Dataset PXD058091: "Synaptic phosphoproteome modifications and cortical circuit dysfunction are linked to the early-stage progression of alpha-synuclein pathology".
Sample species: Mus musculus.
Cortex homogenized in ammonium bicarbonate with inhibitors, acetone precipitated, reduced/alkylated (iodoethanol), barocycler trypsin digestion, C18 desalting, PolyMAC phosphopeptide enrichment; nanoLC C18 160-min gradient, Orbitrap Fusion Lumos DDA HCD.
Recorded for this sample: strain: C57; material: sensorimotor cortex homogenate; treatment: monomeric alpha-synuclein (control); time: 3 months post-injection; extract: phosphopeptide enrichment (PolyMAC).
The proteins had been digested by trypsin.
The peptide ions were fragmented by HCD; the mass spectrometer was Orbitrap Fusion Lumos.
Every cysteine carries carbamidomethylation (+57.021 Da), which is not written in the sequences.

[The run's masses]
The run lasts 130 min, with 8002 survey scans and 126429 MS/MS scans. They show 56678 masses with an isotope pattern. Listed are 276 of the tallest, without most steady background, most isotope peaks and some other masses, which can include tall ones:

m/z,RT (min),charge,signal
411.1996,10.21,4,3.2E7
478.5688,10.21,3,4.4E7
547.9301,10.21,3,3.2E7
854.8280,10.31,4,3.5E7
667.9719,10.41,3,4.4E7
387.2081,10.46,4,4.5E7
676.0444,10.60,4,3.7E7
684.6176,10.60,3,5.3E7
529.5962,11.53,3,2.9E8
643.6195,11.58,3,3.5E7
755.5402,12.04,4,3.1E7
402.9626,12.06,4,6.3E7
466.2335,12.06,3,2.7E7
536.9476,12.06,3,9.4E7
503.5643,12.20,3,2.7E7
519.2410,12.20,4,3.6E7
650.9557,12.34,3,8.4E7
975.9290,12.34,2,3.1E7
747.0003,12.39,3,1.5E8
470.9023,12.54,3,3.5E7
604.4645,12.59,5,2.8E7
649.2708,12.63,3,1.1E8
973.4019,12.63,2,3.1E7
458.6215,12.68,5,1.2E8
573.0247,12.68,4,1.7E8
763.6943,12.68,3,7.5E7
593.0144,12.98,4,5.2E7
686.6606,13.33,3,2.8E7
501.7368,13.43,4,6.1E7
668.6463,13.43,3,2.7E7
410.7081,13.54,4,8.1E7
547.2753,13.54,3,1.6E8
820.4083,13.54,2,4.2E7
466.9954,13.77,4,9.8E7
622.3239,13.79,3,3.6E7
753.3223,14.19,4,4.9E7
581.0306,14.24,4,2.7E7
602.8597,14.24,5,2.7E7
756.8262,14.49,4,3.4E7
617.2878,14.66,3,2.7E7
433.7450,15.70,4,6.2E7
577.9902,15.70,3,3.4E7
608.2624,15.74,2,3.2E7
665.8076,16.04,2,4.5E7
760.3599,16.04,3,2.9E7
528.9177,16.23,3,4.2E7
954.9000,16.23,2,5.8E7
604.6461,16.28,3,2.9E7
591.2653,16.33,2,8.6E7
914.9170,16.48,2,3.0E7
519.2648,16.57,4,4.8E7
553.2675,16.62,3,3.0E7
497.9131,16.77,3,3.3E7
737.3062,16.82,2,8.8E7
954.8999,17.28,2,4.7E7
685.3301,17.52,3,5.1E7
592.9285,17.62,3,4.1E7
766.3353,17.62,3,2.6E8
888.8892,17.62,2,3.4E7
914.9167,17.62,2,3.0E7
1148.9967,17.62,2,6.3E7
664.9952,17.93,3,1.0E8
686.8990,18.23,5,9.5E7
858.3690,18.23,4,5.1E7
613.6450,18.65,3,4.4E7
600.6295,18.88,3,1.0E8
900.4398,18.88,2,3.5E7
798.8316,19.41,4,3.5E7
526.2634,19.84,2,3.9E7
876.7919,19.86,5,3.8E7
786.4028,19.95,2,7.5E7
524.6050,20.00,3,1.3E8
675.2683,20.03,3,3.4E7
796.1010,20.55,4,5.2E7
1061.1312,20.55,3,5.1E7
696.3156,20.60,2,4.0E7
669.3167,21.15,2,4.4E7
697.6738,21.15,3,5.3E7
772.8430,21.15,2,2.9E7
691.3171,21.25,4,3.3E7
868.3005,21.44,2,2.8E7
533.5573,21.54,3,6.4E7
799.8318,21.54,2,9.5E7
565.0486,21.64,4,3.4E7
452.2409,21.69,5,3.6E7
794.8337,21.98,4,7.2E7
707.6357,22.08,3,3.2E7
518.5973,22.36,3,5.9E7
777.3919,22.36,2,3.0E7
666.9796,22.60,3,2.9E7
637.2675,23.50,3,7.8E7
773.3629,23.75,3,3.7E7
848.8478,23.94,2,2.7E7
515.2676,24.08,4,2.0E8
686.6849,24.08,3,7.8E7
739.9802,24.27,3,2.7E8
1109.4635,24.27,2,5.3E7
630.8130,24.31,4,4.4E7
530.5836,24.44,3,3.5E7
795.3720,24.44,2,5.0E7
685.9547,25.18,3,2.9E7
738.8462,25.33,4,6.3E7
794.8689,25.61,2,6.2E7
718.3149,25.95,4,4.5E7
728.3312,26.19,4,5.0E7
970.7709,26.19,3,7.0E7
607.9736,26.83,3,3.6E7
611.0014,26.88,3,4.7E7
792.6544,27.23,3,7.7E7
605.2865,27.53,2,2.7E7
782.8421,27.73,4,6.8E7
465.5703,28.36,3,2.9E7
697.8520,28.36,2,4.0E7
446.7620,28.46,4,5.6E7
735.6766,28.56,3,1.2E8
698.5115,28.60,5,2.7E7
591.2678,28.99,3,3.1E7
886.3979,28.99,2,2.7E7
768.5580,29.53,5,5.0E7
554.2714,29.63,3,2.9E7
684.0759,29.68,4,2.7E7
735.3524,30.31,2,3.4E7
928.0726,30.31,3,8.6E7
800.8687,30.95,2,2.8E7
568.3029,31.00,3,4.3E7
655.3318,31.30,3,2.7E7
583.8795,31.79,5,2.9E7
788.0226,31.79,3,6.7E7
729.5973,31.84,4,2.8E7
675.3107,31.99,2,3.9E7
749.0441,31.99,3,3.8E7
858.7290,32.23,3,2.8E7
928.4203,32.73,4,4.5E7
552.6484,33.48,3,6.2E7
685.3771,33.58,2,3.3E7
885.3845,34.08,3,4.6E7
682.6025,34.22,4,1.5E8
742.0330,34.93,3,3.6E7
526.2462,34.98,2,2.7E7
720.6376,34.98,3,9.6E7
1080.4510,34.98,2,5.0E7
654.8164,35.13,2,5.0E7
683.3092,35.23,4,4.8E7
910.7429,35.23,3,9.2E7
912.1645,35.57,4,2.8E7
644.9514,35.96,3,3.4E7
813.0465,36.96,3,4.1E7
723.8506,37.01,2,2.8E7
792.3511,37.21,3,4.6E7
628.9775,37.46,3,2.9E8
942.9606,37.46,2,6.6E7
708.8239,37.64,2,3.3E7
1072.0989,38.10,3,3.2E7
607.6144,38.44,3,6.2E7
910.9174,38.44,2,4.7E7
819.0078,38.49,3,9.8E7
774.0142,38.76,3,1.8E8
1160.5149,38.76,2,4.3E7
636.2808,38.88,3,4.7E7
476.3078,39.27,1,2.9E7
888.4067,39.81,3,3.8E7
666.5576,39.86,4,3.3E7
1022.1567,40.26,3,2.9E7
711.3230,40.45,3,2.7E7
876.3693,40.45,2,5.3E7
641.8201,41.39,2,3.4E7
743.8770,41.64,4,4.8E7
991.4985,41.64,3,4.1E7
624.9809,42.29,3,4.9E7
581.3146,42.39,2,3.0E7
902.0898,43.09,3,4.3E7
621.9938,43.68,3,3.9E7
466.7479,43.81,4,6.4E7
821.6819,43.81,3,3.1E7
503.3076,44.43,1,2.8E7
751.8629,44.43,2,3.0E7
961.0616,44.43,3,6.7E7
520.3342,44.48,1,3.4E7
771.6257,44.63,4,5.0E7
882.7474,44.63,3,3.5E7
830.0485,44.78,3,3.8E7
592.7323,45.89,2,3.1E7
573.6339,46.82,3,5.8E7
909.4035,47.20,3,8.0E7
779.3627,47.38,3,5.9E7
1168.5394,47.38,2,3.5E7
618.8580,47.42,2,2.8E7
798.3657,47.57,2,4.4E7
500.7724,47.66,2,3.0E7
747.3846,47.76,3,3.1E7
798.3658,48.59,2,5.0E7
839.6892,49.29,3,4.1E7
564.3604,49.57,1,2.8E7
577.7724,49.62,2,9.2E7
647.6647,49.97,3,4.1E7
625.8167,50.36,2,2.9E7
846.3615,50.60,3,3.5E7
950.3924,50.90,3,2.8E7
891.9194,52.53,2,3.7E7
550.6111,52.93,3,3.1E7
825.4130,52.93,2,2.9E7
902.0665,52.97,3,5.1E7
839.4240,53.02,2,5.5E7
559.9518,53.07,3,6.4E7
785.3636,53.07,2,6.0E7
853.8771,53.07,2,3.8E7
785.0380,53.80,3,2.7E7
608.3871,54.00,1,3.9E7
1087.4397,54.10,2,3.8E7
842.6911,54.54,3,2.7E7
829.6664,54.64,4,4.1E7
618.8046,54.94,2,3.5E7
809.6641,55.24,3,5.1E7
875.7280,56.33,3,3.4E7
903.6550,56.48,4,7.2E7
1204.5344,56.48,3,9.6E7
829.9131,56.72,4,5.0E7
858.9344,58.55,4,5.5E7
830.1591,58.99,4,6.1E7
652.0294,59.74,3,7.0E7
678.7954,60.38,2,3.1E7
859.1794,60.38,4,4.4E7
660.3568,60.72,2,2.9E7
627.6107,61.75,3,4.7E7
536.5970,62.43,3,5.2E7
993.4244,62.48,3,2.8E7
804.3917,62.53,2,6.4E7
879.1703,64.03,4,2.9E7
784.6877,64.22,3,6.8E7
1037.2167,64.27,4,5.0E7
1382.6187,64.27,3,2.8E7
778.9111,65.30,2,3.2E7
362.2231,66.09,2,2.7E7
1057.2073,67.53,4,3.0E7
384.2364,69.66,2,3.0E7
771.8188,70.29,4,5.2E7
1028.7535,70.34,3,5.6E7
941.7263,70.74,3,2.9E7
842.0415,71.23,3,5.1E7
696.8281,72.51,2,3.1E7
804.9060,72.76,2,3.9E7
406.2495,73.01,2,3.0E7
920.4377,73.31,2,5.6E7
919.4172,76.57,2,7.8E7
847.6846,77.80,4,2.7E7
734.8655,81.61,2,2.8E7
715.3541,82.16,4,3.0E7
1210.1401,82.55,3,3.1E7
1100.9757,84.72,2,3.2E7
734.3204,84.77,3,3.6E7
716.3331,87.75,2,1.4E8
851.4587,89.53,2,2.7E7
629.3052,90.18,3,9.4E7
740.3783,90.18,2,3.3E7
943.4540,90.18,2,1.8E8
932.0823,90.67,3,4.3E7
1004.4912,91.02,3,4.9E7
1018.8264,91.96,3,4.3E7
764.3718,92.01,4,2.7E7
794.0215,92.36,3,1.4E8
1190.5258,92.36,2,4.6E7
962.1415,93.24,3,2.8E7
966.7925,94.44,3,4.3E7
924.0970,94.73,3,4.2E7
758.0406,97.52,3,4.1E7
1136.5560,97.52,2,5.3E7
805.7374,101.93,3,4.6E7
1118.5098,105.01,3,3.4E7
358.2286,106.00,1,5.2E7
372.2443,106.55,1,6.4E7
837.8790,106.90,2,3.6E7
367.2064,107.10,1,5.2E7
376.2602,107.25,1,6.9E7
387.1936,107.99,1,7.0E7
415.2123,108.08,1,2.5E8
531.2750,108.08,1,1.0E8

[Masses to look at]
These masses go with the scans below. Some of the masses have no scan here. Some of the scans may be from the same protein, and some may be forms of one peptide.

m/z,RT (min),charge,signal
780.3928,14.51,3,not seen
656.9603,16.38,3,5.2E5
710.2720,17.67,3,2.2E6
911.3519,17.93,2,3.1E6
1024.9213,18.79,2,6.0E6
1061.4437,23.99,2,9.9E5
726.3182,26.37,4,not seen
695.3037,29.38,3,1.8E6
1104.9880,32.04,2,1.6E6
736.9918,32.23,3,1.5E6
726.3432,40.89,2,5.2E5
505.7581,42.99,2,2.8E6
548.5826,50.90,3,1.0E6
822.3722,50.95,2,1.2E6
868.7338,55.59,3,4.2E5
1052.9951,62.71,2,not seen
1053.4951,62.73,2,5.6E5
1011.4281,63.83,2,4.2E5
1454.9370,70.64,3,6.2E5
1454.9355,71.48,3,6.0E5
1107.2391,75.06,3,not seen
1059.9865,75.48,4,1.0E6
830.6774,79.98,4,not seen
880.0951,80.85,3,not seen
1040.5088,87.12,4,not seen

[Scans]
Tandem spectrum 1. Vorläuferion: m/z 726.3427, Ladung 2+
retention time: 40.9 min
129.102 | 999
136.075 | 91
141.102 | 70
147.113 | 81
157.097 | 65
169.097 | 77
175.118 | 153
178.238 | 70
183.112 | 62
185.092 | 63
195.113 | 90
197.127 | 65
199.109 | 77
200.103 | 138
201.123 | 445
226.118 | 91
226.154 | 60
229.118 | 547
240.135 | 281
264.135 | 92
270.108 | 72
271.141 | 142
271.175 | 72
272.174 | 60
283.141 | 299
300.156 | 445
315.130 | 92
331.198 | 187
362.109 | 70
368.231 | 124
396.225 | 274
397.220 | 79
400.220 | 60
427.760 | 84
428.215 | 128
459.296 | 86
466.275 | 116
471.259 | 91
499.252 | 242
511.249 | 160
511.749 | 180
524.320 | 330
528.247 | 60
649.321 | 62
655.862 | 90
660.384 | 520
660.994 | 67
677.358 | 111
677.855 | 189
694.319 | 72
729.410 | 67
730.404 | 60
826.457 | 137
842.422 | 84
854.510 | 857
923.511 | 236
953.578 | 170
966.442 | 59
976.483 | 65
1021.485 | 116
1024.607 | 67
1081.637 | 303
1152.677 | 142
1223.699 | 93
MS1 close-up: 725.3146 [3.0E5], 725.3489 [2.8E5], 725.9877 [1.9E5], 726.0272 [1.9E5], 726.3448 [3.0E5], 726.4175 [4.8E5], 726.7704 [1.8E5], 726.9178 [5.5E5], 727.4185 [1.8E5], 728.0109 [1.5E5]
Fragment annotation: [(175.118, "y1 +R"), (272.174, "y2 +P"), (466.275, "y4 +PP"), (660.384, "y6 +PP"), (1021.485, "y9 +PPS(ph)"), (511.249, "y9++"), (528.247, "b4"), (729.410, "y7-H3PO4"), (826.457, "y8-H3PO4"), (923.511, "y9-H3PO4"), (694.319, "b6-H3PO4"), (677.358, "p-H3PO4++"), (511.749, "y9++ iso1")]
Sequences that fit:
1. (ac)-MEKPPS(ph)PPPPPR	very high, 99%
Likely also present: DLAAGAVPANLKPSK, charge 2, m/z 726.42; its peaks: y1 147.113, b2 229.118, b3 300.156, y3 331.198, b5 428.215, b6 499.252, y8 854.510, y9 953.578, y10 1024.607, y11 1081.637, y12 1152.677

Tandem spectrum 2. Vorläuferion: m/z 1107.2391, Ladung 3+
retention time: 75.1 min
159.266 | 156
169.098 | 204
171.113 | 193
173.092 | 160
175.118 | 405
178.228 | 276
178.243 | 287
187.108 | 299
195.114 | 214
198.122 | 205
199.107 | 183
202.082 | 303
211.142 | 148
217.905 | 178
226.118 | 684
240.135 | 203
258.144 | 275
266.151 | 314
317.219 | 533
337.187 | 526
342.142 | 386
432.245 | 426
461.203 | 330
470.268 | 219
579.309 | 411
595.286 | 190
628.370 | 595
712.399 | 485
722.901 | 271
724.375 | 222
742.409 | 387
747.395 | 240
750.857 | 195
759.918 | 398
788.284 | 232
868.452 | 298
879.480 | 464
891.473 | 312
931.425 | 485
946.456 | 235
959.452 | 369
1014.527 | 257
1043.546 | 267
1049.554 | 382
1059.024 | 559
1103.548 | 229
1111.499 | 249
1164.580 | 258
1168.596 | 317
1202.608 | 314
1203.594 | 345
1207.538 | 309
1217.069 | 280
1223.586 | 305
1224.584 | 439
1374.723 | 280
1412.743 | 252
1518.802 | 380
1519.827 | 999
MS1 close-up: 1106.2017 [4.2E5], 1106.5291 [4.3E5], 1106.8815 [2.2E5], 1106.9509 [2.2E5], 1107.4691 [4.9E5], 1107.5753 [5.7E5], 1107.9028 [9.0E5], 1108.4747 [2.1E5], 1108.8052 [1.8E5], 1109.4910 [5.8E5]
Fragment annotation: [(317.219, "y3 +GIK"), (432.245, "y4 +D"), (628.370, "y6 +PV"), (742.409, "y7 +N"), (879.480, "y8 +H"), (759.918, "y14++"), (202.082, "b2 +NS"), (1223.586, "b12"), (1164.580, "b23++"), (342.142, "b4-H3PO4"), (868.452, "b9-H3PO4"), (240.135, "internal PAA"), (258.144, "internal GSL"), (266.151, "internal PPA"), (337.187, "internal PPAA"), (1224.584, "b12 iso1")]
Sequences that fit:
1. NSS(ph)AITSPKGSLPPAALEPQTTVIHNPVDGIK	low, 50%
2. NSSAITS(ph)PKGSLPPAALEPQTTVIHNPVDGIK	very low, 30%
3. NSSAIT(ph)SPKGSLPPAALEPQTTVIHNPVDGIK	very low, 5%
The site of the modification is ambiguous.

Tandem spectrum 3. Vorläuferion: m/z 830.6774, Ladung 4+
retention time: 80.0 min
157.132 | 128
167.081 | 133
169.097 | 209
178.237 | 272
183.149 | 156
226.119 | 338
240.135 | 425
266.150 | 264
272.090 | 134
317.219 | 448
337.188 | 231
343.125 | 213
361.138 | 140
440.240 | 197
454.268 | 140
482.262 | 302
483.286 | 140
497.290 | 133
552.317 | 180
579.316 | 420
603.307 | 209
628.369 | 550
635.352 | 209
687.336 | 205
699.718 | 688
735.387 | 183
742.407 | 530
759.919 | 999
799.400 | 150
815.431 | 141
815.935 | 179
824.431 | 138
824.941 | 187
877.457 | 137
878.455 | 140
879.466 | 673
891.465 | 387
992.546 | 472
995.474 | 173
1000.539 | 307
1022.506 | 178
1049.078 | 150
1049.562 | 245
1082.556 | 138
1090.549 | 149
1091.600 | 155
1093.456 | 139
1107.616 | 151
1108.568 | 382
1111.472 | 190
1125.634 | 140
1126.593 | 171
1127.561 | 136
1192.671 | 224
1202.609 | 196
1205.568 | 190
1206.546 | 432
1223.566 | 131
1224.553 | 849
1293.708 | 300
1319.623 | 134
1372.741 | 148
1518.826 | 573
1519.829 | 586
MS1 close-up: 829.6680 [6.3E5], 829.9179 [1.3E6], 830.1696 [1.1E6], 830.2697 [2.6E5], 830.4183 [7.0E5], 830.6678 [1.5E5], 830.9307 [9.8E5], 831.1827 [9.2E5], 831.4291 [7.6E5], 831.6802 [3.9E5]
Fragment annotation: [(317.219, "y3 +GIK"), (628.369, "y6 +PVD"), (742.407, "y7 +N"), (879.466, "y8 +H"), (440.240, "y8++"), (992.546, "y9 +I"), (1091.600, "y10 +V"), (1192.671, "y11 +T"), (1293.708, "y12 +T"), (1518.826, "y14 +PQ"), (759.919, "y14++"), (824.431, "y15++ +E"), (1000.539, "y19++"), (1049.078, "y20++ +P"), (699.718, "y20+++"), (1223.566, "b12"), (815.431, "y15-H2O++"), (815.935, "y15-NH3++"), (272.090, "b3-NH3"), (343.125, "b4-NH3"), (1093.456, "b11-NH3"), (1205.568, "b12-H2O"), (1206.546, "b12-NH3"), (169.097, "internal PA"), (226.119, "internal PQ"), (240.135, "internal PAA"), (266.150, "internal PPA"), (337.188, "internal PPAA"), (482.262, "internal PAALE"), (579.316, "internal PPAALE"), (1519.829, "y14 iso1")]
Sequences that fit:
1. NSSAITS(ph)PKGSLPPAALEPQTTVIHNPVDGIK	moderate, 65%
2. NSSAIT(ph)SPKGSLPPAALEPQTTVIHNPVDGIK	very low, 15%
3. NSSAITSPKGS(ph)LPPAALEPQTTVIHNPVDGIK	very low, 5%
The site of the modification is ambiguous.

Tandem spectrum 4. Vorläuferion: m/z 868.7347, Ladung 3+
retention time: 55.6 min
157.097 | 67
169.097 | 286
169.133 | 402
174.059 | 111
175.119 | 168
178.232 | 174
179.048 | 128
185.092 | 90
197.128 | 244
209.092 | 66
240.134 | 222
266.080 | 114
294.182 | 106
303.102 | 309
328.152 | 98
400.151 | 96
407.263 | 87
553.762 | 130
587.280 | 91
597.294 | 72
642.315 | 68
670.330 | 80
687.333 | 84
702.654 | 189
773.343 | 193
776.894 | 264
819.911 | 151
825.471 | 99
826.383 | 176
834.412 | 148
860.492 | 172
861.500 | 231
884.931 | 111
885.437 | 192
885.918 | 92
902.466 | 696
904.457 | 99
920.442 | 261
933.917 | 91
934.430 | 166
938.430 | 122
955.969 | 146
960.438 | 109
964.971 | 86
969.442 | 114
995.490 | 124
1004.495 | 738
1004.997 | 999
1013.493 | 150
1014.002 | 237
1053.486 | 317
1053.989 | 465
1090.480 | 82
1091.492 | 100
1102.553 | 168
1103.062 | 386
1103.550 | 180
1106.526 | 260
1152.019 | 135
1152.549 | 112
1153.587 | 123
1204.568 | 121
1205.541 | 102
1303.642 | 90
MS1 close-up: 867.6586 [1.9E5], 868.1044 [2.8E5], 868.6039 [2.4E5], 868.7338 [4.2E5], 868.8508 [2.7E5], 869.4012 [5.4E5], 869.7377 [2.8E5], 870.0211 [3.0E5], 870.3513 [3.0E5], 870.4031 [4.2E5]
Fragment annotation: [(175.119, "y1 +R"), (902.466, "y9"), (933.917, "y18++"), (969.442, "y19++ +A"), (1053.486, "y21++ +PA"), (174.059, "b1 +(ac)-M"), (303.102, "b2 +E"), (400.151, "b3 +P"), (885.437, "y9-NH3"), (1153.587, "y12-H3PO4"), (776.894, "y16-H3PO4++"), (834.412, "y17-H3PO4++"), (884.931, "y18-H3PO4++"), (920.442, "y19-H3PO4++"), (960.438, "y19-H2O++"), (955.969, "y20-H3PO4++"), (1004.495, "y21-H3PO4++"), (1102.553, "y23-H3PO4++"), (240.134, "internal PAA"), (294.182, "internal PVP"), (1004.997, "y21-H3PO4++ iso1"), (1053.989, "y21++ iso1"), (1103.062, "y23-H3PO4++ iso1")]
Sequences that fit:
1. (ac)-MEPVPAATDGGERPAT(ph)PSGLSASQR	very high, 98%

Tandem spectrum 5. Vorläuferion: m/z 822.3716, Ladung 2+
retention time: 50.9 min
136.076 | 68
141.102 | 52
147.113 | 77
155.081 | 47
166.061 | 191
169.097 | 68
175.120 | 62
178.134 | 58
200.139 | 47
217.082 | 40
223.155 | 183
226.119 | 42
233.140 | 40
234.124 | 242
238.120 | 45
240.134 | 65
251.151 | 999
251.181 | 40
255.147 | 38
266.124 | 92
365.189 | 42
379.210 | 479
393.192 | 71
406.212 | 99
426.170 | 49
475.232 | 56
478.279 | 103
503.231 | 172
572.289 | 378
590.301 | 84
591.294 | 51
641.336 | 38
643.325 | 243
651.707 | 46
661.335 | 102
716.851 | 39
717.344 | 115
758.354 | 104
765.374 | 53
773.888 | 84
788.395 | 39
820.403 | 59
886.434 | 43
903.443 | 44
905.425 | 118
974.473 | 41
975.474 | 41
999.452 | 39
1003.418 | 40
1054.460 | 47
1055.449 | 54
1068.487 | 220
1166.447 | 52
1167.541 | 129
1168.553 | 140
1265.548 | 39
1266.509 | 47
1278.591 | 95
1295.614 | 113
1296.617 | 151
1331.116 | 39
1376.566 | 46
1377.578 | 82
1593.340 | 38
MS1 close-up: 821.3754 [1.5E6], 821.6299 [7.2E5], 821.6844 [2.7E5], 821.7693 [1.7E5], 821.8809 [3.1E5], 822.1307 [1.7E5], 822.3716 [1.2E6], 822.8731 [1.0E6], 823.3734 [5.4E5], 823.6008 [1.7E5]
Fragment annotation: [(147.113, "y1 +K"), (406.212, "y3 +CV"), (1166.447, "y9"), (1265.548, "y10 +V"), (251.151, "b2 +LH"), (379.210, "b3 +Q"), (478.279, "b4 +V"), (641.336, "b5 +Y"), (788.395, "b6 +F"), (903.443, "b7 +D"), (974.473, "b8 +A"), (475.232, "y4-H3PO4"), (572.289, "y5-H3PO4"), (643.325, "y6-H3PO4"), (758.354, "y7-H3PO4"), (905.425, "y8-H3PO4"), (1068.487, "y9-H3PO4"), (1167.541, "y10-H3PO4"), (1295.614, "y11-H3PO4"), (1376.566, "y11-NH3"), (716.851, "y12-H3PO4++"), (233.140, "b2-H2O"), (223.155, "a2"), (141.102, "internal AP-CO"), (169.097, "internal AP"), (266.124, "internal HQ"), (136.076, "immonium Y"), (975.474, "b8 iso1"), (1168.553, "y10-H3PO4 iso1"), (1296.617, "y11-H3PO4 iso1")]
Sequences that fit:
1. LHQVYFDAPS(ph)CVK	very high, 99%

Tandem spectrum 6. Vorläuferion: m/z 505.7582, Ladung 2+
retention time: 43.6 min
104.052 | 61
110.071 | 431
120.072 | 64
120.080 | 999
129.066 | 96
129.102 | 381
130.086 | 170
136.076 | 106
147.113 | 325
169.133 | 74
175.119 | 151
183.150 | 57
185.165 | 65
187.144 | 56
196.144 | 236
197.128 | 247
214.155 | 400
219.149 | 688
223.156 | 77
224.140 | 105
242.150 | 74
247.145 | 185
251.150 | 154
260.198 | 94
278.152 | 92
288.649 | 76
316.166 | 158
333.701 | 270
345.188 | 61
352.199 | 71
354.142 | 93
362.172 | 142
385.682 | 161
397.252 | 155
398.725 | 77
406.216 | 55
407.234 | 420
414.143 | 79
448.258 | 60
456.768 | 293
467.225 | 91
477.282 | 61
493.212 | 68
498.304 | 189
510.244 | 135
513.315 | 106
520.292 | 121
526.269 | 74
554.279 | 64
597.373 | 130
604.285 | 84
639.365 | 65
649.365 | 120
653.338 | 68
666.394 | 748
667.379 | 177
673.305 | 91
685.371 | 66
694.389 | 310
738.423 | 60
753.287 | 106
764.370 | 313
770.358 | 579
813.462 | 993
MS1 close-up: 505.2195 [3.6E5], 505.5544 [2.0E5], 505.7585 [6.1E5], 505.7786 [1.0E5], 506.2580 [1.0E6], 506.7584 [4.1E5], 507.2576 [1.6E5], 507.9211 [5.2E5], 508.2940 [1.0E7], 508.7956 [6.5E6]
Fragment annotation: [(147.113, "y1 +K"), (260.198, "y2 +I"), (397.252, "y3 +H"), (498.304, "y4 +T"), (597.373, "y5 +V"), (764.370, "y6 +S(ph)"), (247.145, "b2 +VF"), (414.143, "b3 +S(ph)"), (129.102, "y1-H2O"), (130.086, "y1-NH3"), (666.394, "y6-H3PO4"), (333.701, "y6-H3PO4++"), (813.462, "y7-H3PO4"), (407.234, "y7-H3PO4++"), (316.166, "b3-H3PO4"), (653.338, "b6-H3PO4"), (219.149, "a2"), (456.768, "p-H3PO4++"), (223.156, "internal HI-CO"), (251.150, "internal HI"), (352.199, "internal THI"), (110.071, "immonium H"), (120.080, "immonium F")]
Sequences that fit:
1. VFS(ph)VTHIK	very high, 99%

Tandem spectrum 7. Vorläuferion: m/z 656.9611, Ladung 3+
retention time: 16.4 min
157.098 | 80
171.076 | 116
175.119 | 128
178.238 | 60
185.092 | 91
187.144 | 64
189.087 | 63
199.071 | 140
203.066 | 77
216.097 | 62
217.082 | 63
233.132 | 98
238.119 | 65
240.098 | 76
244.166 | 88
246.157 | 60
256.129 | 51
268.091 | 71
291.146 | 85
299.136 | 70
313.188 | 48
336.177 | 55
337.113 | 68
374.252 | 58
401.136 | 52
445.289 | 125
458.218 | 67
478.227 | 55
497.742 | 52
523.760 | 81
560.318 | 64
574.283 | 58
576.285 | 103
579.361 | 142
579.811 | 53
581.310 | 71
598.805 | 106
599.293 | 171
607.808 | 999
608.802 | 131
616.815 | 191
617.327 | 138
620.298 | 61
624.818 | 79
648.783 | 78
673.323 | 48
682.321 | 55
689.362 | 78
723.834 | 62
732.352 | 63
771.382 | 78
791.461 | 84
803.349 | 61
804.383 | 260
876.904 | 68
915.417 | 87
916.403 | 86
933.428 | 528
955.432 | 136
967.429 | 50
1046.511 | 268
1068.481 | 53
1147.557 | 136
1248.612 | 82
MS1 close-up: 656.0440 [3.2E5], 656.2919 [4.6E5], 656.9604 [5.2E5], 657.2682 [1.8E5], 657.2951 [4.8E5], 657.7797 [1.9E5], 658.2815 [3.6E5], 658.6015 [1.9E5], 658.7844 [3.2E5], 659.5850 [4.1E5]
Fragment annotation: [(175.119, "y1 +R"), (246.157, "y2 +A"), (374.252, "y3 +K"), (445.289, "y4 +A"), (560.318, "y5 +D"), (689.362, "y6 +E"), (804.383, "y7 +D"), (933.428, "y8 +E"), (1046.511, "y9 +I"), (523.760, "y9++"), (1147.557, "y10 +T"), (574.283, "y10++"), (1248.612, "y11 +T"), (732.352, "y13++ +TN"), (876.904, "y16++ +SDS"), (217.082, "b2 +ES"), (336.177, "y6-H2O++"), (915.417, "y8-H2O"), (916.403, "y8-NH3"), (458.218, "y8-H2O++"), (673.323, "y12-NH3++"), (723.834, "y13-NH3++"), (199.071, "b2-H2O"), (401.136, "b4-H2O"), (189.087, "a2"), (203.066, "internal SD"), (216.097, "internal TN")]
Sequences that fit:
1. ESSDSTNTTIEDEDAKAR	very high, 99%

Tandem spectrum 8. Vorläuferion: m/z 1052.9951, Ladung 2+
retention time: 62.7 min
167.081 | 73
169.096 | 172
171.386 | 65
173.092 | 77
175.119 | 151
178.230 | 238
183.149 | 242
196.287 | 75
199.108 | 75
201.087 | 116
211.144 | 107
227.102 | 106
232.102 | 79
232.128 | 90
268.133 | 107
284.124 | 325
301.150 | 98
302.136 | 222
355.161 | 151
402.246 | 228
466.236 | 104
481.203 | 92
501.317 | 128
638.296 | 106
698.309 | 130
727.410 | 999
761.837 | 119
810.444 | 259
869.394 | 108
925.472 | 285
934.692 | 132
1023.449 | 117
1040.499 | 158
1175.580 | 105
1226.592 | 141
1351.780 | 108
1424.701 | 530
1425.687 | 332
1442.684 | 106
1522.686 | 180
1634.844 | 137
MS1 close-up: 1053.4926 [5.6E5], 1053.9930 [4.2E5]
Fragment annotation: [(175.119, "y1 +R"), (402.246, "y3 +LN"), (501.317, "y4 +V"), (727.410, "y6 +PE"), (1023.449, "y8 +DT(ph)"), (1522.686, "y13"), (761.837, "y13++"), (201.087, "b2 +AE"), (302.136, "b3 +T"), (810.444, "y7-H3PO4"), (925.472, "y8-H3PO4"), (1040.499, "y9-H3PO4"), (1226.592, "y11-H3PO4"), (1424.701, "y13-H3PO4"), (1634.844, "y15-H3PO4"), (284.124, "b3-H2O"), (355.161, "b4-H2O"), (173.092, "a2"), (169.096, "internal AP"), (183.149, "internal PL-CO"), (199.108, "internal PT"), (211.144, "internal PL"), (227.102, "internal PE")]
Sequences that fit:
1. AETAPLPTSVDDT(ph)PEVLNR	very high, 99%

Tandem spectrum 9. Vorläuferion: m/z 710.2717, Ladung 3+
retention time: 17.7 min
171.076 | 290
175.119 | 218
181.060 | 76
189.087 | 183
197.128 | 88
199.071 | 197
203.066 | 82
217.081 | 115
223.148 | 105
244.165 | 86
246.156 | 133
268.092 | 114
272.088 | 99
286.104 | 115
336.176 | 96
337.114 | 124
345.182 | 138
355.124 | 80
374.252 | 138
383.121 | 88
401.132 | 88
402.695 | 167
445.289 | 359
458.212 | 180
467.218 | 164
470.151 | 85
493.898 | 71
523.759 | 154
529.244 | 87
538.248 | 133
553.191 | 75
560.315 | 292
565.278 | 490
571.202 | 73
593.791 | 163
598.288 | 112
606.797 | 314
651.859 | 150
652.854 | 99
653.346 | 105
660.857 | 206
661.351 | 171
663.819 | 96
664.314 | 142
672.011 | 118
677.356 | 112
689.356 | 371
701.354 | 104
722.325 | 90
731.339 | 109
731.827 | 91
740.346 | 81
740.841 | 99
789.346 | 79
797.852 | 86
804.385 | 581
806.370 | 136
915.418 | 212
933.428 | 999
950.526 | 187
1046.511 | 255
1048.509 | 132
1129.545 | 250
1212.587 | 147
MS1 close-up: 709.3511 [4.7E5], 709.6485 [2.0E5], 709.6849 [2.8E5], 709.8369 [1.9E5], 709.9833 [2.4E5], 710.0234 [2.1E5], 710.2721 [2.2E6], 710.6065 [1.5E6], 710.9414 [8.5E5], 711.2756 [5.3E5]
Fragment annotation: [(175.119, "y1 +R"), (246.156, "y2 +A"), (374.252, "y3 +K"), (445.289, "y4 +A"), (223.148, "y4++"), (560.315, "y5 +D"), (689.356, "y6 +E"), (345.182, "y6++"), (804.385, "y7 +D"), (402.695, "y7++"), (933.428, "y8 +E"), (467.218, "y8++"), (1046.511, "y9 +I"), (523.759, "y9++"), (217.081, "b2 +ES"), (336.176, "y6-H2O++"), (915.418, "y8-H2O"), (458.212, "y8-H2O++"), (1129.545, "y10-H3PO4"), (565.278, "y10-H3PO4++"), (199.071, "b2-H2O"), (286.104, "b3-H2O"), (401.132, "b4-H2O"), (189.087, "a2"), (203.066, "internal SD")]
Sequences that fit:
1. ESSDS(ph)TNTT(ph)IEDEDAKAR	very low, 25%
2. ESSDST(ph)NTT(ph)IEDEDAKAR	very low, 20%
3. ESS(ph)DSTNTT(ph)IEDEDAKAR	very low, 20%
4. ESS(ph)DS(ph)TNTTIEDEDAKAR	very low, 10%
The site of the modification is ambiguous.

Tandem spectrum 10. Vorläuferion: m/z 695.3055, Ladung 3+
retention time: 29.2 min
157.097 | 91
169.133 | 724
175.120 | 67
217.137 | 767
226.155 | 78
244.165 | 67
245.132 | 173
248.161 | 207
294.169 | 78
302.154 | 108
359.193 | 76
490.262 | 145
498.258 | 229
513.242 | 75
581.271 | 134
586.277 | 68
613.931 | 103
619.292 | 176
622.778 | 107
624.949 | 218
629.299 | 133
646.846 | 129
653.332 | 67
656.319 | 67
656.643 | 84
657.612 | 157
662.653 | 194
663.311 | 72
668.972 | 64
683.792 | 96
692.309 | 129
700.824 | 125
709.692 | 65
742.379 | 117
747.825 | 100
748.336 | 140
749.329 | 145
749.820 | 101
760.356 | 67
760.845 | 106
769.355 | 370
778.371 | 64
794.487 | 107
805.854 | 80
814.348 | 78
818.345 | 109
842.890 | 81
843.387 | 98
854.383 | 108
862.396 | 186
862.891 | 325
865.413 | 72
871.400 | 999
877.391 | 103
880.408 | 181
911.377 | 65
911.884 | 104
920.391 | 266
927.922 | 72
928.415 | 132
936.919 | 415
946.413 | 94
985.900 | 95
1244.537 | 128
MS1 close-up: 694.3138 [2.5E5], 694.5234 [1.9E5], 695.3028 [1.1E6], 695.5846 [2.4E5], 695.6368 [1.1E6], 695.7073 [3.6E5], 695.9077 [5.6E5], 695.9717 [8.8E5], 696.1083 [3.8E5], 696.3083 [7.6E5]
Fragment annotation: [(248.161, "y2 +TK"), (490.262, "y4 +NQ"), (619.292, "y5 +E"), (748.336, "y6 +E"), (877.391, "y7 +E"), (749.820, "y13++"), (818.345, "y14++ +H"), (920.391, "y16++ +GF"), (613.931, "y16+++"), (985.900, "y17++ +M"), (657.612, "y17+++"), (245.132, "b2 +IM"), (302.154, "b3 +G"), (586.277, "b5 +FH"), (742.379, "b6 +R"), (359.193, "y3-NH3"), (946.413, "y8-H3PO4"), (1244.537, "y12-H3PO4"), (622.778, "y12-H3PO4++"), (700.824, "y13-H3PO4++"), (769.355, "y14-H3PO4++"), (842.890, "y15-H3PO4++"), (871.400, "y16-H3PO4++"), (911.377, "y16-H2O++"), (911.884, "y16-NH3++"), (936.919, "y17-H3PO4++"), (805.854, "b15-H3PO4++"), (217.137, "a2"), (662.653, "p-H3PO4+++"), (294.169, "internal HR"), (498.258, "internal GFHR"), (843.387, "y15-H3PO4++ iso1")]
Sequences that fit:
1. IMGFHRPGSGS(ph)EEENQTK	moderate, 65%
2. IMGFHRPGS(ph)GSEEENQTK	very low, 35%
The site of the modification is ambiguous.

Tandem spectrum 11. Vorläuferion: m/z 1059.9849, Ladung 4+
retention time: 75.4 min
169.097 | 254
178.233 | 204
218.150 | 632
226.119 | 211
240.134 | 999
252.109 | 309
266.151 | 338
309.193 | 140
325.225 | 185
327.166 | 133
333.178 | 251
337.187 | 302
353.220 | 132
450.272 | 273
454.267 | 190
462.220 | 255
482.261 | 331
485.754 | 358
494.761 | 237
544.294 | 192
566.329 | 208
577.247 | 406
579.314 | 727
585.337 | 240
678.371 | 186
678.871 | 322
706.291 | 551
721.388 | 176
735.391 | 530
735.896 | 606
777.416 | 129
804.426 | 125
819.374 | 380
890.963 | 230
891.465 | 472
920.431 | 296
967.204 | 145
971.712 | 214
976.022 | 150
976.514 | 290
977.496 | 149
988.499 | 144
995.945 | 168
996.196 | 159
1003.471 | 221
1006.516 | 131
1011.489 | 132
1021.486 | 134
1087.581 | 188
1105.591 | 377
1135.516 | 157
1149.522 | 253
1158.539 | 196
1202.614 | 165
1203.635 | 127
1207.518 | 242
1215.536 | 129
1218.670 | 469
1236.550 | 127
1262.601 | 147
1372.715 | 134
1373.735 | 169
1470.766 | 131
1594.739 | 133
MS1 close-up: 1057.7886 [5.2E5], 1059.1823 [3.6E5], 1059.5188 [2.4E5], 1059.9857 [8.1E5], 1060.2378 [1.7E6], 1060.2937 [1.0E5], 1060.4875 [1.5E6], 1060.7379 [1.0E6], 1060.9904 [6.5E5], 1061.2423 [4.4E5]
Fragment annotation: [(218.150, "y2 +AK"), (333.178, "y3 +D"), (462.220, "y4 +E"), (577.247, "y5 +D"), (706.291, "y6 +E"), (819.374, "y7 +I"), (920.431, "y8 +T"), (1135.516, "y10 +NT"), (1236.550, "y11 +T"), (1003.471, "y9-H2O"), (1207.518, "y22-NH3++"), (240.134, "b3-H3PO4"), (337.187, "b4-H3PO4"), (266.151, "internal PPA"), (327.166, "internal PQT"), (353.220, "internal PAAL"), (450.272, "internal PPAAL"), (482.261, "internal PAALE"), (579.314, "internal PPAALE")]
Sequences that fit:
1. GS(ph)LPPAALEPQTTVIHNPVDGIKESS(ph)DSTNTTIEDEDAK	very low, 20%
2. GS(ph)LPPAALEPQTTVIHNPVDGIKES(ph)SDSTNTTIEDEDAK	very low, 20%
3. GS(ph)LPPAALEPQTT(ph)VIHNPVDGIKESSDSTNTTIEDEDAK	very low, 10%
4. GS(ph)LPPAALEPQTTVIHNPVDGIKESSDS(ph)TNTTIEDEDAK	very low, 10%
The site of the modification is ambiguous.

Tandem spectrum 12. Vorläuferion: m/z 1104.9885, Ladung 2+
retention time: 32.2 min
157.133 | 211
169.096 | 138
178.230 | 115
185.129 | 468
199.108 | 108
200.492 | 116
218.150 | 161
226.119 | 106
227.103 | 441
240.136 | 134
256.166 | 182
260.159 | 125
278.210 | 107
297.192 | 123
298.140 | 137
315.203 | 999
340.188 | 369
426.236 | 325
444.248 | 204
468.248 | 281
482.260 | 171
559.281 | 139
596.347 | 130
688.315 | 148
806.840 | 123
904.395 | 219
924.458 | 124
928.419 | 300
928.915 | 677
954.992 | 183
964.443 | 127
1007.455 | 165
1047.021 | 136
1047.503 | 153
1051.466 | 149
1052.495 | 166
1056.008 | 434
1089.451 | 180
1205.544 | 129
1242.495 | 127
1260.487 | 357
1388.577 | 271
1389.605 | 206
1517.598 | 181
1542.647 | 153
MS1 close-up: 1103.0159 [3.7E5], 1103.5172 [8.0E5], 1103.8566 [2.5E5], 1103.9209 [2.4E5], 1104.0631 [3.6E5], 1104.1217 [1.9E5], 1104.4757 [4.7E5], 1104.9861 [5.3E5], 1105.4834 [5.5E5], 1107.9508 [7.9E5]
Fragment annotation: [(218.150, "y2 +AK"), (315.203, "y3 +P"), (444.248, "y4 +E"), (688.315, "y6 +ED"), (904.395, "y8 +SE"), (185.129, "b2 +IA"), (256.166, "b3 +A"), (482.260, "b5 +PE"), (297.192, "y3-H2O"), (426.236, "y4-H2O"), (1260.487, "y12-H3PO4"), (1388.577, "y13-H3PO4"), (928.419, "y17-H3PO4++"), (157.133, "a2"), (169.096, "internal AP"), (199.108, "internal PE-CO"), (227.103, "internal PE"), (240.136, "internal AAP"), (298.140, "internal APE"), (340.188, "internal PEL"), (468.248, "internal PELQ")]
Sequences that fit:
1. IAAPELQKGDS(ph)DSEEDEPAK	high, 95%

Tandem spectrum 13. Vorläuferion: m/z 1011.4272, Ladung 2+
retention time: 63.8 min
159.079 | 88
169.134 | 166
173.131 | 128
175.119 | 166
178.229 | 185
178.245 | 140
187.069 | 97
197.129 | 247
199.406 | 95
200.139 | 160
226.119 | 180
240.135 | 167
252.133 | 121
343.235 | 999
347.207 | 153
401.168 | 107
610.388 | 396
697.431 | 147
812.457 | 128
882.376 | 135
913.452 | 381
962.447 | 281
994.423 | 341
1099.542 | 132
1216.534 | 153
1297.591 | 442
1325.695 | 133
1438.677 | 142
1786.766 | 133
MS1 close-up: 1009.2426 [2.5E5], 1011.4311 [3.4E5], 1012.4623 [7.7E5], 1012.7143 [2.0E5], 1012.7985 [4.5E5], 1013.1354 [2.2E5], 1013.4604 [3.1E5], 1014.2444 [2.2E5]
Fragment annotation: [(343.235, "y3 +PVK"), (610.388, "y6 +PGL"), (697.431, "y7 +S"), (812.457, "y8 +D"), (200.139, "b2 +AK"), (347.207, "b3 +F"), (1297.591, "y13-H3PO4"), (962.447, "p-H3PO4++"), (169.134, "internal PV-CO"), (197.129, "internal PV")]
Sequences that fit:
1. AKFS(ph)IGS(ph)DEDDSPGLPVK	high, 85%

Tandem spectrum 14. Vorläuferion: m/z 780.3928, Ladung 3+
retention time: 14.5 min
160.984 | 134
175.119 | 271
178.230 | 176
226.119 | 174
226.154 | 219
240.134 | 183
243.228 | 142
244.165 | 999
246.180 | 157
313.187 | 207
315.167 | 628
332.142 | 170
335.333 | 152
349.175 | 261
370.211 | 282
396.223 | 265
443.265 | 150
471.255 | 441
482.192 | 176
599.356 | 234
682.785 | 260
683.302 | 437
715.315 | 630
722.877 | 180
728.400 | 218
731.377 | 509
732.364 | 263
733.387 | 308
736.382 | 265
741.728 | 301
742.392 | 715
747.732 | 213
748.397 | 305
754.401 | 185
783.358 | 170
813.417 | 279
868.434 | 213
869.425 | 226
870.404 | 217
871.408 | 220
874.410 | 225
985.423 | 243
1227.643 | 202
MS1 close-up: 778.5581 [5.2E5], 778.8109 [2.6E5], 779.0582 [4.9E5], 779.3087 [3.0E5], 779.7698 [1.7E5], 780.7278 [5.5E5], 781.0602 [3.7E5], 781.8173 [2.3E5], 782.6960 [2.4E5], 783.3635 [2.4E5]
Fragment annotation: [(244.165, "y2 +PK"), (783.358, "y7"), (870.404, "y8 +S"), (315.167, "b3 +KAD"), (471.255, "b5 +GV"), (599.356, "b6 +K"), (1227.643, "b12"), (226.154, "y2-H2O"), (313.187, "y3-H3PO4"), (813.417, "b16-H2O++"), (443.265, "a5"), (747.732, "p-H3PO4+++"), (871.408, "y8 iso1")]
Sequences that fit:
1. KADGVKPQTNSTKNSSAITS(ph)PK	moderate, 80%

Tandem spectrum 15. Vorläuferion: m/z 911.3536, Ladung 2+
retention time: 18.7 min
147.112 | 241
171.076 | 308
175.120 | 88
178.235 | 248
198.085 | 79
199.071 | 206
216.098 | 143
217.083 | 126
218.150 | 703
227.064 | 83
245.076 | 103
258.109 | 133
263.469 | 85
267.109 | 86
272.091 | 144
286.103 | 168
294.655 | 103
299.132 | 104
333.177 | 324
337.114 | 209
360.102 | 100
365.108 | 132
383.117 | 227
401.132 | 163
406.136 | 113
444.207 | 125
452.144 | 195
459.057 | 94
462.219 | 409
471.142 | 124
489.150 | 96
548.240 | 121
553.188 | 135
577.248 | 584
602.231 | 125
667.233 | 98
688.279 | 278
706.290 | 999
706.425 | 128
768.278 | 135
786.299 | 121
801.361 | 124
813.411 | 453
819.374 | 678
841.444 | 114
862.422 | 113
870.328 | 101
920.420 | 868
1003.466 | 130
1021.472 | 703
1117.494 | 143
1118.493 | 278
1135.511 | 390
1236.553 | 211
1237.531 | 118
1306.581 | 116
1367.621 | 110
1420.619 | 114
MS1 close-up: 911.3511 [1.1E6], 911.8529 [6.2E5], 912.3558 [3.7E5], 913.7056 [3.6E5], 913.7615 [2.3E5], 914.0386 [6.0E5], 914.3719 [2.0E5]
Fragment annotation: [(147.112, "y1 +K"), (218.150, "y2 +A"), (333.177, "y3 +D"), (462.219, "y4 +E"), (577.248, "y5 +D"), (706.290, "y6 +E"), (819.374, "y7 +I"), (920.420, "y8 +T"), (1021.472, "y9 +T"), (1135.511, "y10 +N"), (1236.553, "y11 +T"), (217.083, "b2 +ES"), (444.207, "y4-H2O"), (688.279, "y6-H2O"), (801.361, "y7-H2O"), (1003.466, "y9-H2O"), (1117.494, "y10-H2O"), (1118.493, "y10-NH3"), (1420.619, "y13-H2O"), (199.071, "b2-H2O"), (286.103, "b3-H3PO4"), (401.132, "b4-H3PO4"), (198.085, "internal TN-H2O"), (216.098, "internal TN"), (227.064, "internal ED-H2O"), (245.076, "internal ED"), (360.102, "internal DED")]
Sequences that fit:
1. ESS(ph)DSTNTTIEDEDAK	moderate, 75%
2. ESSDS(ph)TNTTIEDEDAK	very low, 15%
3. ES(ph)SDSTNTTIEDEDAK	very low, 10%
The site of the modification is ambiguous.

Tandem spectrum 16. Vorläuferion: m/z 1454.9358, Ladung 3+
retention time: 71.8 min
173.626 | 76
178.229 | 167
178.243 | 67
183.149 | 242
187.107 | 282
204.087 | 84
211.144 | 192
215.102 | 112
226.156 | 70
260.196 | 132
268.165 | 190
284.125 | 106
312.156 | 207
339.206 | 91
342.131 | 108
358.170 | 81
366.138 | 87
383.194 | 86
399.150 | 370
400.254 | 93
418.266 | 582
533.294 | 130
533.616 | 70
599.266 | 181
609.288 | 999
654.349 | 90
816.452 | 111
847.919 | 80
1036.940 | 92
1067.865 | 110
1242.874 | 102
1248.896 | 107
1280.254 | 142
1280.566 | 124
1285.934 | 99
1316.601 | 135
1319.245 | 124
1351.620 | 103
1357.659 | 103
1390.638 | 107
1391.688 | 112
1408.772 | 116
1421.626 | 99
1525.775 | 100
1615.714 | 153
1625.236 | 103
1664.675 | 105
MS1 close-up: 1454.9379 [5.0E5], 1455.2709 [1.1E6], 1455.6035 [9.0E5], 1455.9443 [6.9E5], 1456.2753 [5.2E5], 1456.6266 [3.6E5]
Fragment annotation: none
Sequences that fit: unknown

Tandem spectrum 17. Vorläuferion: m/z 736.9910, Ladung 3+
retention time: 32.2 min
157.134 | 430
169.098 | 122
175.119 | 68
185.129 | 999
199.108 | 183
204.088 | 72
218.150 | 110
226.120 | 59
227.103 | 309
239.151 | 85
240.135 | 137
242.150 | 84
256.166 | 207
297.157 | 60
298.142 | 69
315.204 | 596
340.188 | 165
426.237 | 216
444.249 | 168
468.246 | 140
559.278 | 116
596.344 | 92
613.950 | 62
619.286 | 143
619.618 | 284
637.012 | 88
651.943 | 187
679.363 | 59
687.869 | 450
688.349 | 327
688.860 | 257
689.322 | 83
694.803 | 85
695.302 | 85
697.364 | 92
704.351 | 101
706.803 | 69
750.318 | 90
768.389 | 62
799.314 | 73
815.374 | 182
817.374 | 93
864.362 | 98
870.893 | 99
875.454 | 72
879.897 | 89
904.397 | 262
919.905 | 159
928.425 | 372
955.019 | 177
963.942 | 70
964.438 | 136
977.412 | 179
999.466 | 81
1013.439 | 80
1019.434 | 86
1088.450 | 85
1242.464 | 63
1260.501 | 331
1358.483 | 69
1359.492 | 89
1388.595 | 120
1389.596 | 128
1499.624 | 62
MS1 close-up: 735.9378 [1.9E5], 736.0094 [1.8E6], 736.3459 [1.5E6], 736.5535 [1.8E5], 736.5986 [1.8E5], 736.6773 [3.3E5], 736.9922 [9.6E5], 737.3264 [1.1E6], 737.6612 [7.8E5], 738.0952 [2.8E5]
Same neutral mass as scan 12, at another charge and at about the same time. Shared peaks include scan 12's b2, b3, y2, y3, y4 and y8.
Fragment annotation: [(218.150, "y2 +AK"), (315.204, "y3 +P"), (444.249, "y4 +E"), (559.278, "y5 +D"), (817.374, "y7 +EE"), (904.397, "y8 +S"), (1019.434, "y9 +D"), (1358.483, "y12 +GDS(ph)"), (864.362, "y15++ +LQK"), (977.412, "y17++ +PE"), (651.943, "y17+++"), (185.129, "b2 +IA"), (256.166, "b3 +A"), (426.237, "y4-H2O"), (1088.450, "y10-H3PO4"), (1260.501, "y12-H3PO4"), (1388.595, "y13-H3PO4"), (694.803, "y13-H3PO4++"), (799.314, "y14-NH3++"), (815.374, "y15-H3PO4++"), (879.897, "y16-H3PO4++"), (928.425, "y17-H3PO4++"), (963.942, "y18-H3PO4++"), (999.466, "y19-H3PO4++"), (157.134, "a2"), (169.098, "internal AP"), (199.108, "internal PE-CO"), (227.103, "internal PE"), (240.135, "internal AAP"), (242.150, "internal LQ"), (298.142, "internal APE"), (340.188, "internal PEL"), (468.246, "internal PELQ"), (596.344, "internal PELQK"), (695.302, "y13-H3PO4++ iso1"), (964.438, "y18-H3PO4++ iso1"), (1359.492, "y12 iso1"), (1389.596, "y13-H3PO4 iso1")]
Sequences that fit:
1. IAAPELQKGDS(ph)DSEEDEPAK	very high, 98%

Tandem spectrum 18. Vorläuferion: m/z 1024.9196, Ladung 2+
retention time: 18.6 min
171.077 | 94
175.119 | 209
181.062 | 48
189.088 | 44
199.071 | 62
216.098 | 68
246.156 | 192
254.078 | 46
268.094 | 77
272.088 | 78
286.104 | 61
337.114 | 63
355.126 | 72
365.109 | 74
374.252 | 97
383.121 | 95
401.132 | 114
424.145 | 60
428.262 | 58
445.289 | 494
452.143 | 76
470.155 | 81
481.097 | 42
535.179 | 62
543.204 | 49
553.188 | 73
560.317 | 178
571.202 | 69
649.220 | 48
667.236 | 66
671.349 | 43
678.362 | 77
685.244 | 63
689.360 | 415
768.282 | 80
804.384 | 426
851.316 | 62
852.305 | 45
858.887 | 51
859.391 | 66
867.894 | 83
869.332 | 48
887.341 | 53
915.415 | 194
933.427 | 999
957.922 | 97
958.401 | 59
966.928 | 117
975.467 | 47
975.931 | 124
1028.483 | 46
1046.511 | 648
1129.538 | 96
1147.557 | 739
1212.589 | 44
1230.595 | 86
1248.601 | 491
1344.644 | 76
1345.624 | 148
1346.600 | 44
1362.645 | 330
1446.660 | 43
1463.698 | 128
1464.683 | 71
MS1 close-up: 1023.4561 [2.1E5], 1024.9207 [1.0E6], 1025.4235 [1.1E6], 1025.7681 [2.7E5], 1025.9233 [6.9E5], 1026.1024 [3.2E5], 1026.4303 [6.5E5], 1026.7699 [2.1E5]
Against scan 7, this peptide measures about 79.96 Da heavier. Recurring here: scan 7's y4, y5, y6, y7, y8, y9, y10 and y11.
Fragment annotation: [(175.119, "y1 +R"), (246.156, "y2 +A"), (374.252, "y3 +K"), (445.289, "y4 +A"), (560.317, "y5 +D"), (689.360, "y6 +E"), (804.384, "y7 +D"), (933.427, "y8 +E"), (1046.511, "y9 +I"), (1147.557, "y10 +T"), (1248.601, "y11 +T"), (1362.645, "y12 +N"), (1463.698, "y13 +T"), (428.262, "y4-NH3"), (671.349, "y6-H2O"), (915.415, "y8-H2O"), (1129.538, "y10-H2O"), (1230.595, "y11-H2O"), (1344.644, "y12-H2O"), (1345.624, "y12-NH3"), (1446.660, "y13-NH3"), (867.894, "y16-H3PO4++"), (199.071, "b2-H2O"), (286.104, "b3-H3PO4"), (401.132, "b4-H3PO4"), (481.097, "b4-H2O"), (189.088, "a2"), (975.931, "p-H3PO4++"), (216.098, "internal TN")]
Sequences that fit:
1. ESS(ph)DSTNTTIEDEDAKAR	moderate, 80%
2. ES(ph)SDSTNTTIEDEDAKAR	very low, 15%
The site of the modification is ambiguous.

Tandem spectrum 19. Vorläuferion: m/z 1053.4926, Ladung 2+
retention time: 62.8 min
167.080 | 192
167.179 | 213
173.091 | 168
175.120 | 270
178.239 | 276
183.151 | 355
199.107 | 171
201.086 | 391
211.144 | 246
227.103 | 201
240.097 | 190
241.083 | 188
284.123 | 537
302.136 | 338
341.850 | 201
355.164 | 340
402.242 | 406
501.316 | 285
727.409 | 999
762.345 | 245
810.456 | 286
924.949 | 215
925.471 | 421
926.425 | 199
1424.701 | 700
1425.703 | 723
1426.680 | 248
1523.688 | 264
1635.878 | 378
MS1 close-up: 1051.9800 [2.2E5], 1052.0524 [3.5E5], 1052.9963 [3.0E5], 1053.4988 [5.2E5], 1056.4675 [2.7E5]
Fragment annotation: [(175.120, "y1 +R"), (402.242, "y3 +LN"), (501.316, "y4 +V"), (727.409, "y6 +PE"), (201.086, "b2 +AE"), (302.136, "b3 +T"), (810.456, "y7-H3PO4"), (925.471, "y8-H3PO4"), (1424.701, "y13-H3PO4"), (284.123, "b3-H2O"), (355.164, "b4-H2O"), (173.091, "a2"), (183.151, "internal PL-CO"), (199.107, "internal PT"), (211.144, "internal PL"), (227.103, "internal PE"), (1425.703, "y13-H3PO4 iso1")]
Sequences that fit:
1. AETAPLPTSVDDT(ph)PEVLNR picked at isotope +1	high, 95%

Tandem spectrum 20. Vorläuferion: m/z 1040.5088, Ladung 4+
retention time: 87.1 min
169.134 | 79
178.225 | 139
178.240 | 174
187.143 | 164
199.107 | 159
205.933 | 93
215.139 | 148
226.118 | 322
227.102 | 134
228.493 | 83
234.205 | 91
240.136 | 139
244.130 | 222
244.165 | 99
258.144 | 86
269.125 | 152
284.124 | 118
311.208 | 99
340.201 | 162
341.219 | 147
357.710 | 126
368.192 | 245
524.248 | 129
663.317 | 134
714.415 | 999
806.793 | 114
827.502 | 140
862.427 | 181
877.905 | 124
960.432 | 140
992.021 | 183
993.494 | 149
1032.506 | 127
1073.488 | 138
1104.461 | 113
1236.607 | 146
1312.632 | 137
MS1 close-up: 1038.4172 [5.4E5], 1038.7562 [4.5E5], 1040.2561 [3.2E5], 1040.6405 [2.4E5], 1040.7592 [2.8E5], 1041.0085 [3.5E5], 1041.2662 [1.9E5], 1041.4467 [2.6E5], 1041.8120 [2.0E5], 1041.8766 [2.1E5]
Fragment annotation: [(714.415, "y7"), (357.710, "y7++"), (827.502, "y8 +L"), (244.130, "b3 +AAT"), (215.139, "y4-NH3++"), (862.427, "y16-H2O++"), (226.118, "b3-H2O"), (269.125, "internal PGN"), (284.124, "internal PEG"), (368.192, "internal PGNV")]
Sequences that fit:
1. AATITGTLSRISLNDDEEEKGTNPEGLS(ph)YSTLPGNVISK picked at isotope +1	very low, 10%
2. AATITGTLSRISLNDDEEEKGTNPEGLSYS(ph)TLPGNVISK picked at isotope +1	very low, 10%
3. AATITGTLSRIS(ph)LNDDEEEKGTNPEGLSYSTLPGNVISK picked at isotope +1	very low, 5%
4. AATITGTLSRISLNDDEEEKGTNPEGLSY(ph)STLPGNVISK picked at isotope +1	very low, 5%
The site of the modification is ambiguous.

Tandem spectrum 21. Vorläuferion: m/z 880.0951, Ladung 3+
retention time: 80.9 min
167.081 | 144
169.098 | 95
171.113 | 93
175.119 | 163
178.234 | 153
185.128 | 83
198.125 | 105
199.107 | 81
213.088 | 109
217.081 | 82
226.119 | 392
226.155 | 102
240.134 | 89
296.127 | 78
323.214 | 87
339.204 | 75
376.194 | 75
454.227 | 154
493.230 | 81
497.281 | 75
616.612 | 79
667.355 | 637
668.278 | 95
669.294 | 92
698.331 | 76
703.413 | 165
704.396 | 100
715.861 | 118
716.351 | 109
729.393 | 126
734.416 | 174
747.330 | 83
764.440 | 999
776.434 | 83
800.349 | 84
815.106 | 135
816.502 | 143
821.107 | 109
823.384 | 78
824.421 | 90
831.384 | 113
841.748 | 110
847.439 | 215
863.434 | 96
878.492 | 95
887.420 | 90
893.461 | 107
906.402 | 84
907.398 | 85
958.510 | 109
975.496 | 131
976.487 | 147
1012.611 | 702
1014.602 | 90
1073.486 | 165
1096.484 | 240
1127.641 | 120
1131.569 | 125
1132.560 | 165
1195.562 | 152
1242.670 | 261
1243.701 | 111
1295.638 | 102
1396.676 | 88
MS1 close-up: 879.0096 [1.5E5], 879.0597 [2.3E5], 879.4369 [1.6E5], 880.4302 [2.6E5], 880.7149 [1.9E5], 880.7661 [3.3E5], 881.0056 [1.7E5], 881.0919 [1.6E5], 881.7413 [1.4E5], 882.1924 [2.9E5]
Fragment annotation: [(175.119, "y1 +R"), (376.194, "y3 +SN"), (703.413, "y6 +TLL"), (816.502, "y7 +L"), (1012.611, "y9 +PV"), (1127.641, "y10 +D"), (1242.670, "y11 +D"), (734.416, "y13++ +PK"), (169.098, "b2 +AP"), (667.355, "b7-H3PO4"), (747.330, "b7-H2O"), (1073.486, "b10-H3PO4"), (847.439, "p-H3PO4+++")]
Sequences that fit:
1. APTTRGT(ph)PQT(ph)PKDDPVLTLLSNR	low, 55%
2. APT(ph)TRGTPQT(ph)PKDDPVLTLLSNR	very low, 15%
3. APTT(ph)RGTPQT(ph)PKDDPVLTLLSNR	very low, 15%
The site of the modification is ambiguous.

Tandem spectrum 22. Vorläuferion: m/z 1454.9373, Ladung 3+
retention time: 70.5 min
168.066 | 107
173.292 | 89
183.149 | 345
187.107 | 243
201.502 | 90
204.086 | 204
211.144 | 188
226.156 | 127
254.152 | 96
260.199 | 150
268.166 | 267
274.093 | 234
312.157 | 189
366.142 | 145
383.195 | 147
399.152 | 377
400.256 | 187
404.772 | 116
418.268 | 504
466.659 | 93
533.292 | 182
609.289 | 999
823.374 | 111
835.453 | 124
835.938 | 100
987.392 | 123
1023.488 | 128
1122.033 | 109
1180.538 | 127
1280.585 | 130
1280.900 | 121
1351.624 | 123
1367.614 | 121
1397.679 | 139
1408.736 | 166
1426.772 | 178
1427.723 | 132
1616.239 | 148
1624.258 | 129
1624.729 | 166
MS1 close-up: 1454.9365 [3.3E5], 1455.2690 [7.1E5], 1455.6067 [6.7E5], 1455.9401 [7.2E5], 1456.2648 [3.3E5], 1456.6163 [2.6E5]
Fragment annotation: none
Sequences that fit: unidentified

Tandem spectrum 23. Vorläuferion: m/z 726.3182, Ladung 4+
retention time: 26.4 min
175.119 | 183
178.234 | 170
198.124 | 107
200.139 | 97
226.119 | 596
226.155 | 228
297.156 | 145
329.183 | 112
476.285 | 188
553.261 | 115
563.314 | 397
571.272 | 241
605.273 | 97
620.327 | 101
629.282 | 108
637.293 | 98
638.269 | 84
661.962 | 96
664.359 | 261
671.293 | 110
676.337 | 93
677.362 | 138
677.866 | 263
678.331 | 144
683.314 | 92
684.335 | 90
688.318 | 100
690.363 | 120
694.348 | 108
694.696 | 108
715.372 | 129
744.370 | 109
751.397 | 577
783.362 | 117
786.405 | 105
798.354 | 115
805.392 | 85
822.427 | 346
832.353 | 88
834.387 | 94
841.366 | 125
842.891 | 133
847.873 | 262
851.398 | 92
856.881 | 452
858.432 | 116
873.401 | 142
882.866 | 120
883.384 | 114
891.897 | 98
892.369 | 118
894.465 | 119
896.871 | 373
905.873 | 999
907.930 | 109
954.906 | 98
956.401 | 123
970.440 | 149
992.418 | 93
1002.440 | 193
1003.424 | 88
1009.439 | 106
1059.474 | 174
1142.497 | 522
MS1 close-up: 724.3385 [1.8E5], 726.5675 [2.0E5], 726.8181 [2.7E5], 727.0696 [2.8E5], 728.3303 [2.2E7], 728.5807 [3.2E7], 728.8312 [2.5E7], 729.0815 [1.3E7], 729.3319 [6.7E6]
Fragment annotation: [(175.119, "y1 +R"), (476.285, "y4 +STL"), (563.314, "y5 +S"), (664.359, "y6 +T"), (751.397, "y7 +S"), (822.427, "y8 +A"), (226.155, "b2 +KP"), (786.405, "b9"), (805.392, "y8-NH3"), (891.897, "b18-H3PO4++"), (956.401, "b19-H3PO4++")]
Sequences that fit:
1. KPSGGSSKGTS(ph)RPGT(ph)PS(ph)AEAASTSSTLR	very low, 15%
2. KPSGGSSKGT(ph)SRPGT(ph)PS(ph)AEAASTSSTLR	very low, 10%
3. KPSGGSSKGT(ph)S(ph)RPGT(ph)PSAEAASTSSTLR	very low, 10%
4. KPS(ph)GGSSKGTS(ph)RPGT(ph)PSAEAASTSSTLR	very low, 10%
The site of the modification is ambiguous.

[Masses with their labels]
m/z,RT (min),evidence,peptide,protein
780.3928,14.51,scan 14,KADGVKPQTNSTKNSSAITS(ph)PK (uncertain),"Camk2b, if the peptide is right"
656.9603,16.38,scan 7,ESSDSTNTTIEDEDAKAR,Camk2b
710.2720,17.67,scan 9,ESSDS(ph)TNTT(ph)IEDEDAKAR (only a guess),"Camk2b, if the peptide is right"
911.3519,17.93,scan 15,ESS(ph)DSTNTTIEDEDAK (site uncertain),Camk2b
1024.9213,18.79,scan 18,ESS(ph)DSTNTTIEDEDAKAR (site uncertain),Camk2b
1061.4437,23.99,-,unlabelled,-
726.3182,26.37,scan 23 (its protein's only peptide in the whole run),KPSGGSSKGTS(ph)RPGT(ph)PS(ph)AEAASTSSTLR (only a guess),"Gtf2f1, if the peptide is right (rests on one peptide)"
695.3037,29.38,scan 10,IMGFHRPGSGS(ph)EEENQTK (site uncertain),Camlg
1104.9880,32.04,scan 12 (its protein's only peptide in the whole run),IAAPELQKGDS(ph)DSEEDEPAK,Prcc (rests on one peptide)
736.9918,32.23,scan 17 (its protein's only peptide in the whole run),IAAPELQKGDS(ph)DSEEDEPAK,Prcc (rests on one peptide)
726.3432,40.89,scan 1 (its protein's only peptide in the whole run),(ac)-MEKPPS(ph)PPPPPR,Txnrd3 (rests on one peptide)
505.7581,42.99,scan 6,VFS(ph)VTHIK,Sv2a
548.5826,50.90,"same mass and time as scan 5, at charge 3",LHQVYFDAPS(ph)CVK,Syp
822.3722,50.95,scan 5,LHQVYFDAPS(ph)CVK,Syp
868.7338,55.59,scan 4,(ac)-MEPVPAATDGGERPAT(ph)PSGLSASQR,Camlg
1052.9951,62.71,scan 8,AETAPLPTSVDDT(ph)PEVLNR,Cds2
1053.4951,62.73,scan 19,AETAPLPTSVDDT(ph)PEVLNR picked at isotope +1,Cds2
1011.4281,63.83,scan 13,AKFS(ph)IGS(ph)DEDDSPGLPVK,Slc4a3
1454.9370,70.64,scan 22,unlabelled,-
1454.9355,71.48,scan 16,unlabelled,-
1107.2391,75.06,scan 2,NSS(ph)AITSPKGSLPPAALEPQTTVIHNPVDGIK (only a guess),"Camk2b, if the peptide is right"
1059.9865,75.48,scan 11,GS(ph)LPPAALEPQTTVIHNPVDGIKESS(ph)DSTNTTIEDEDAK (only a guess),"Camk2b, if the peptide is right"
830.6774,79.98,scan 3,NSSAITS(ph)PKGSLPPAALEPQTTVIHNPVDGIK (site uncertain),Camk2b
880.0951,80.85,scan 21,APTTRGT(ph)PQT(ph)PKDDPVLTLLSNR (site uncertain),Cnnm1
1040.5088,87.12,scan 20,AATITGTLSRISLNDDEEEKGTNPEGLS(ph)YSTLPGNVISK picked at isotope +1 (only a guess),"Adgrb3, if the peptide is right"

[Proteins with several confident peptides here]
- Scans 3, 7, 15 and 18: 3 peptides of Calcium/calmodulin-dependent protein kinase type II subunit beta (Camk2b, P28652). These scans cover residues 361-410 of its 542 residues. Scans 2, 9, 11 and 14 may belong here too.
- Scans 4 and 10: 2 peptides of Guided entry of tail-anchored proteins factor CAMLG (Camlg, P49070). These scans cover residues 1-25 and 45-62 of its 294 residues.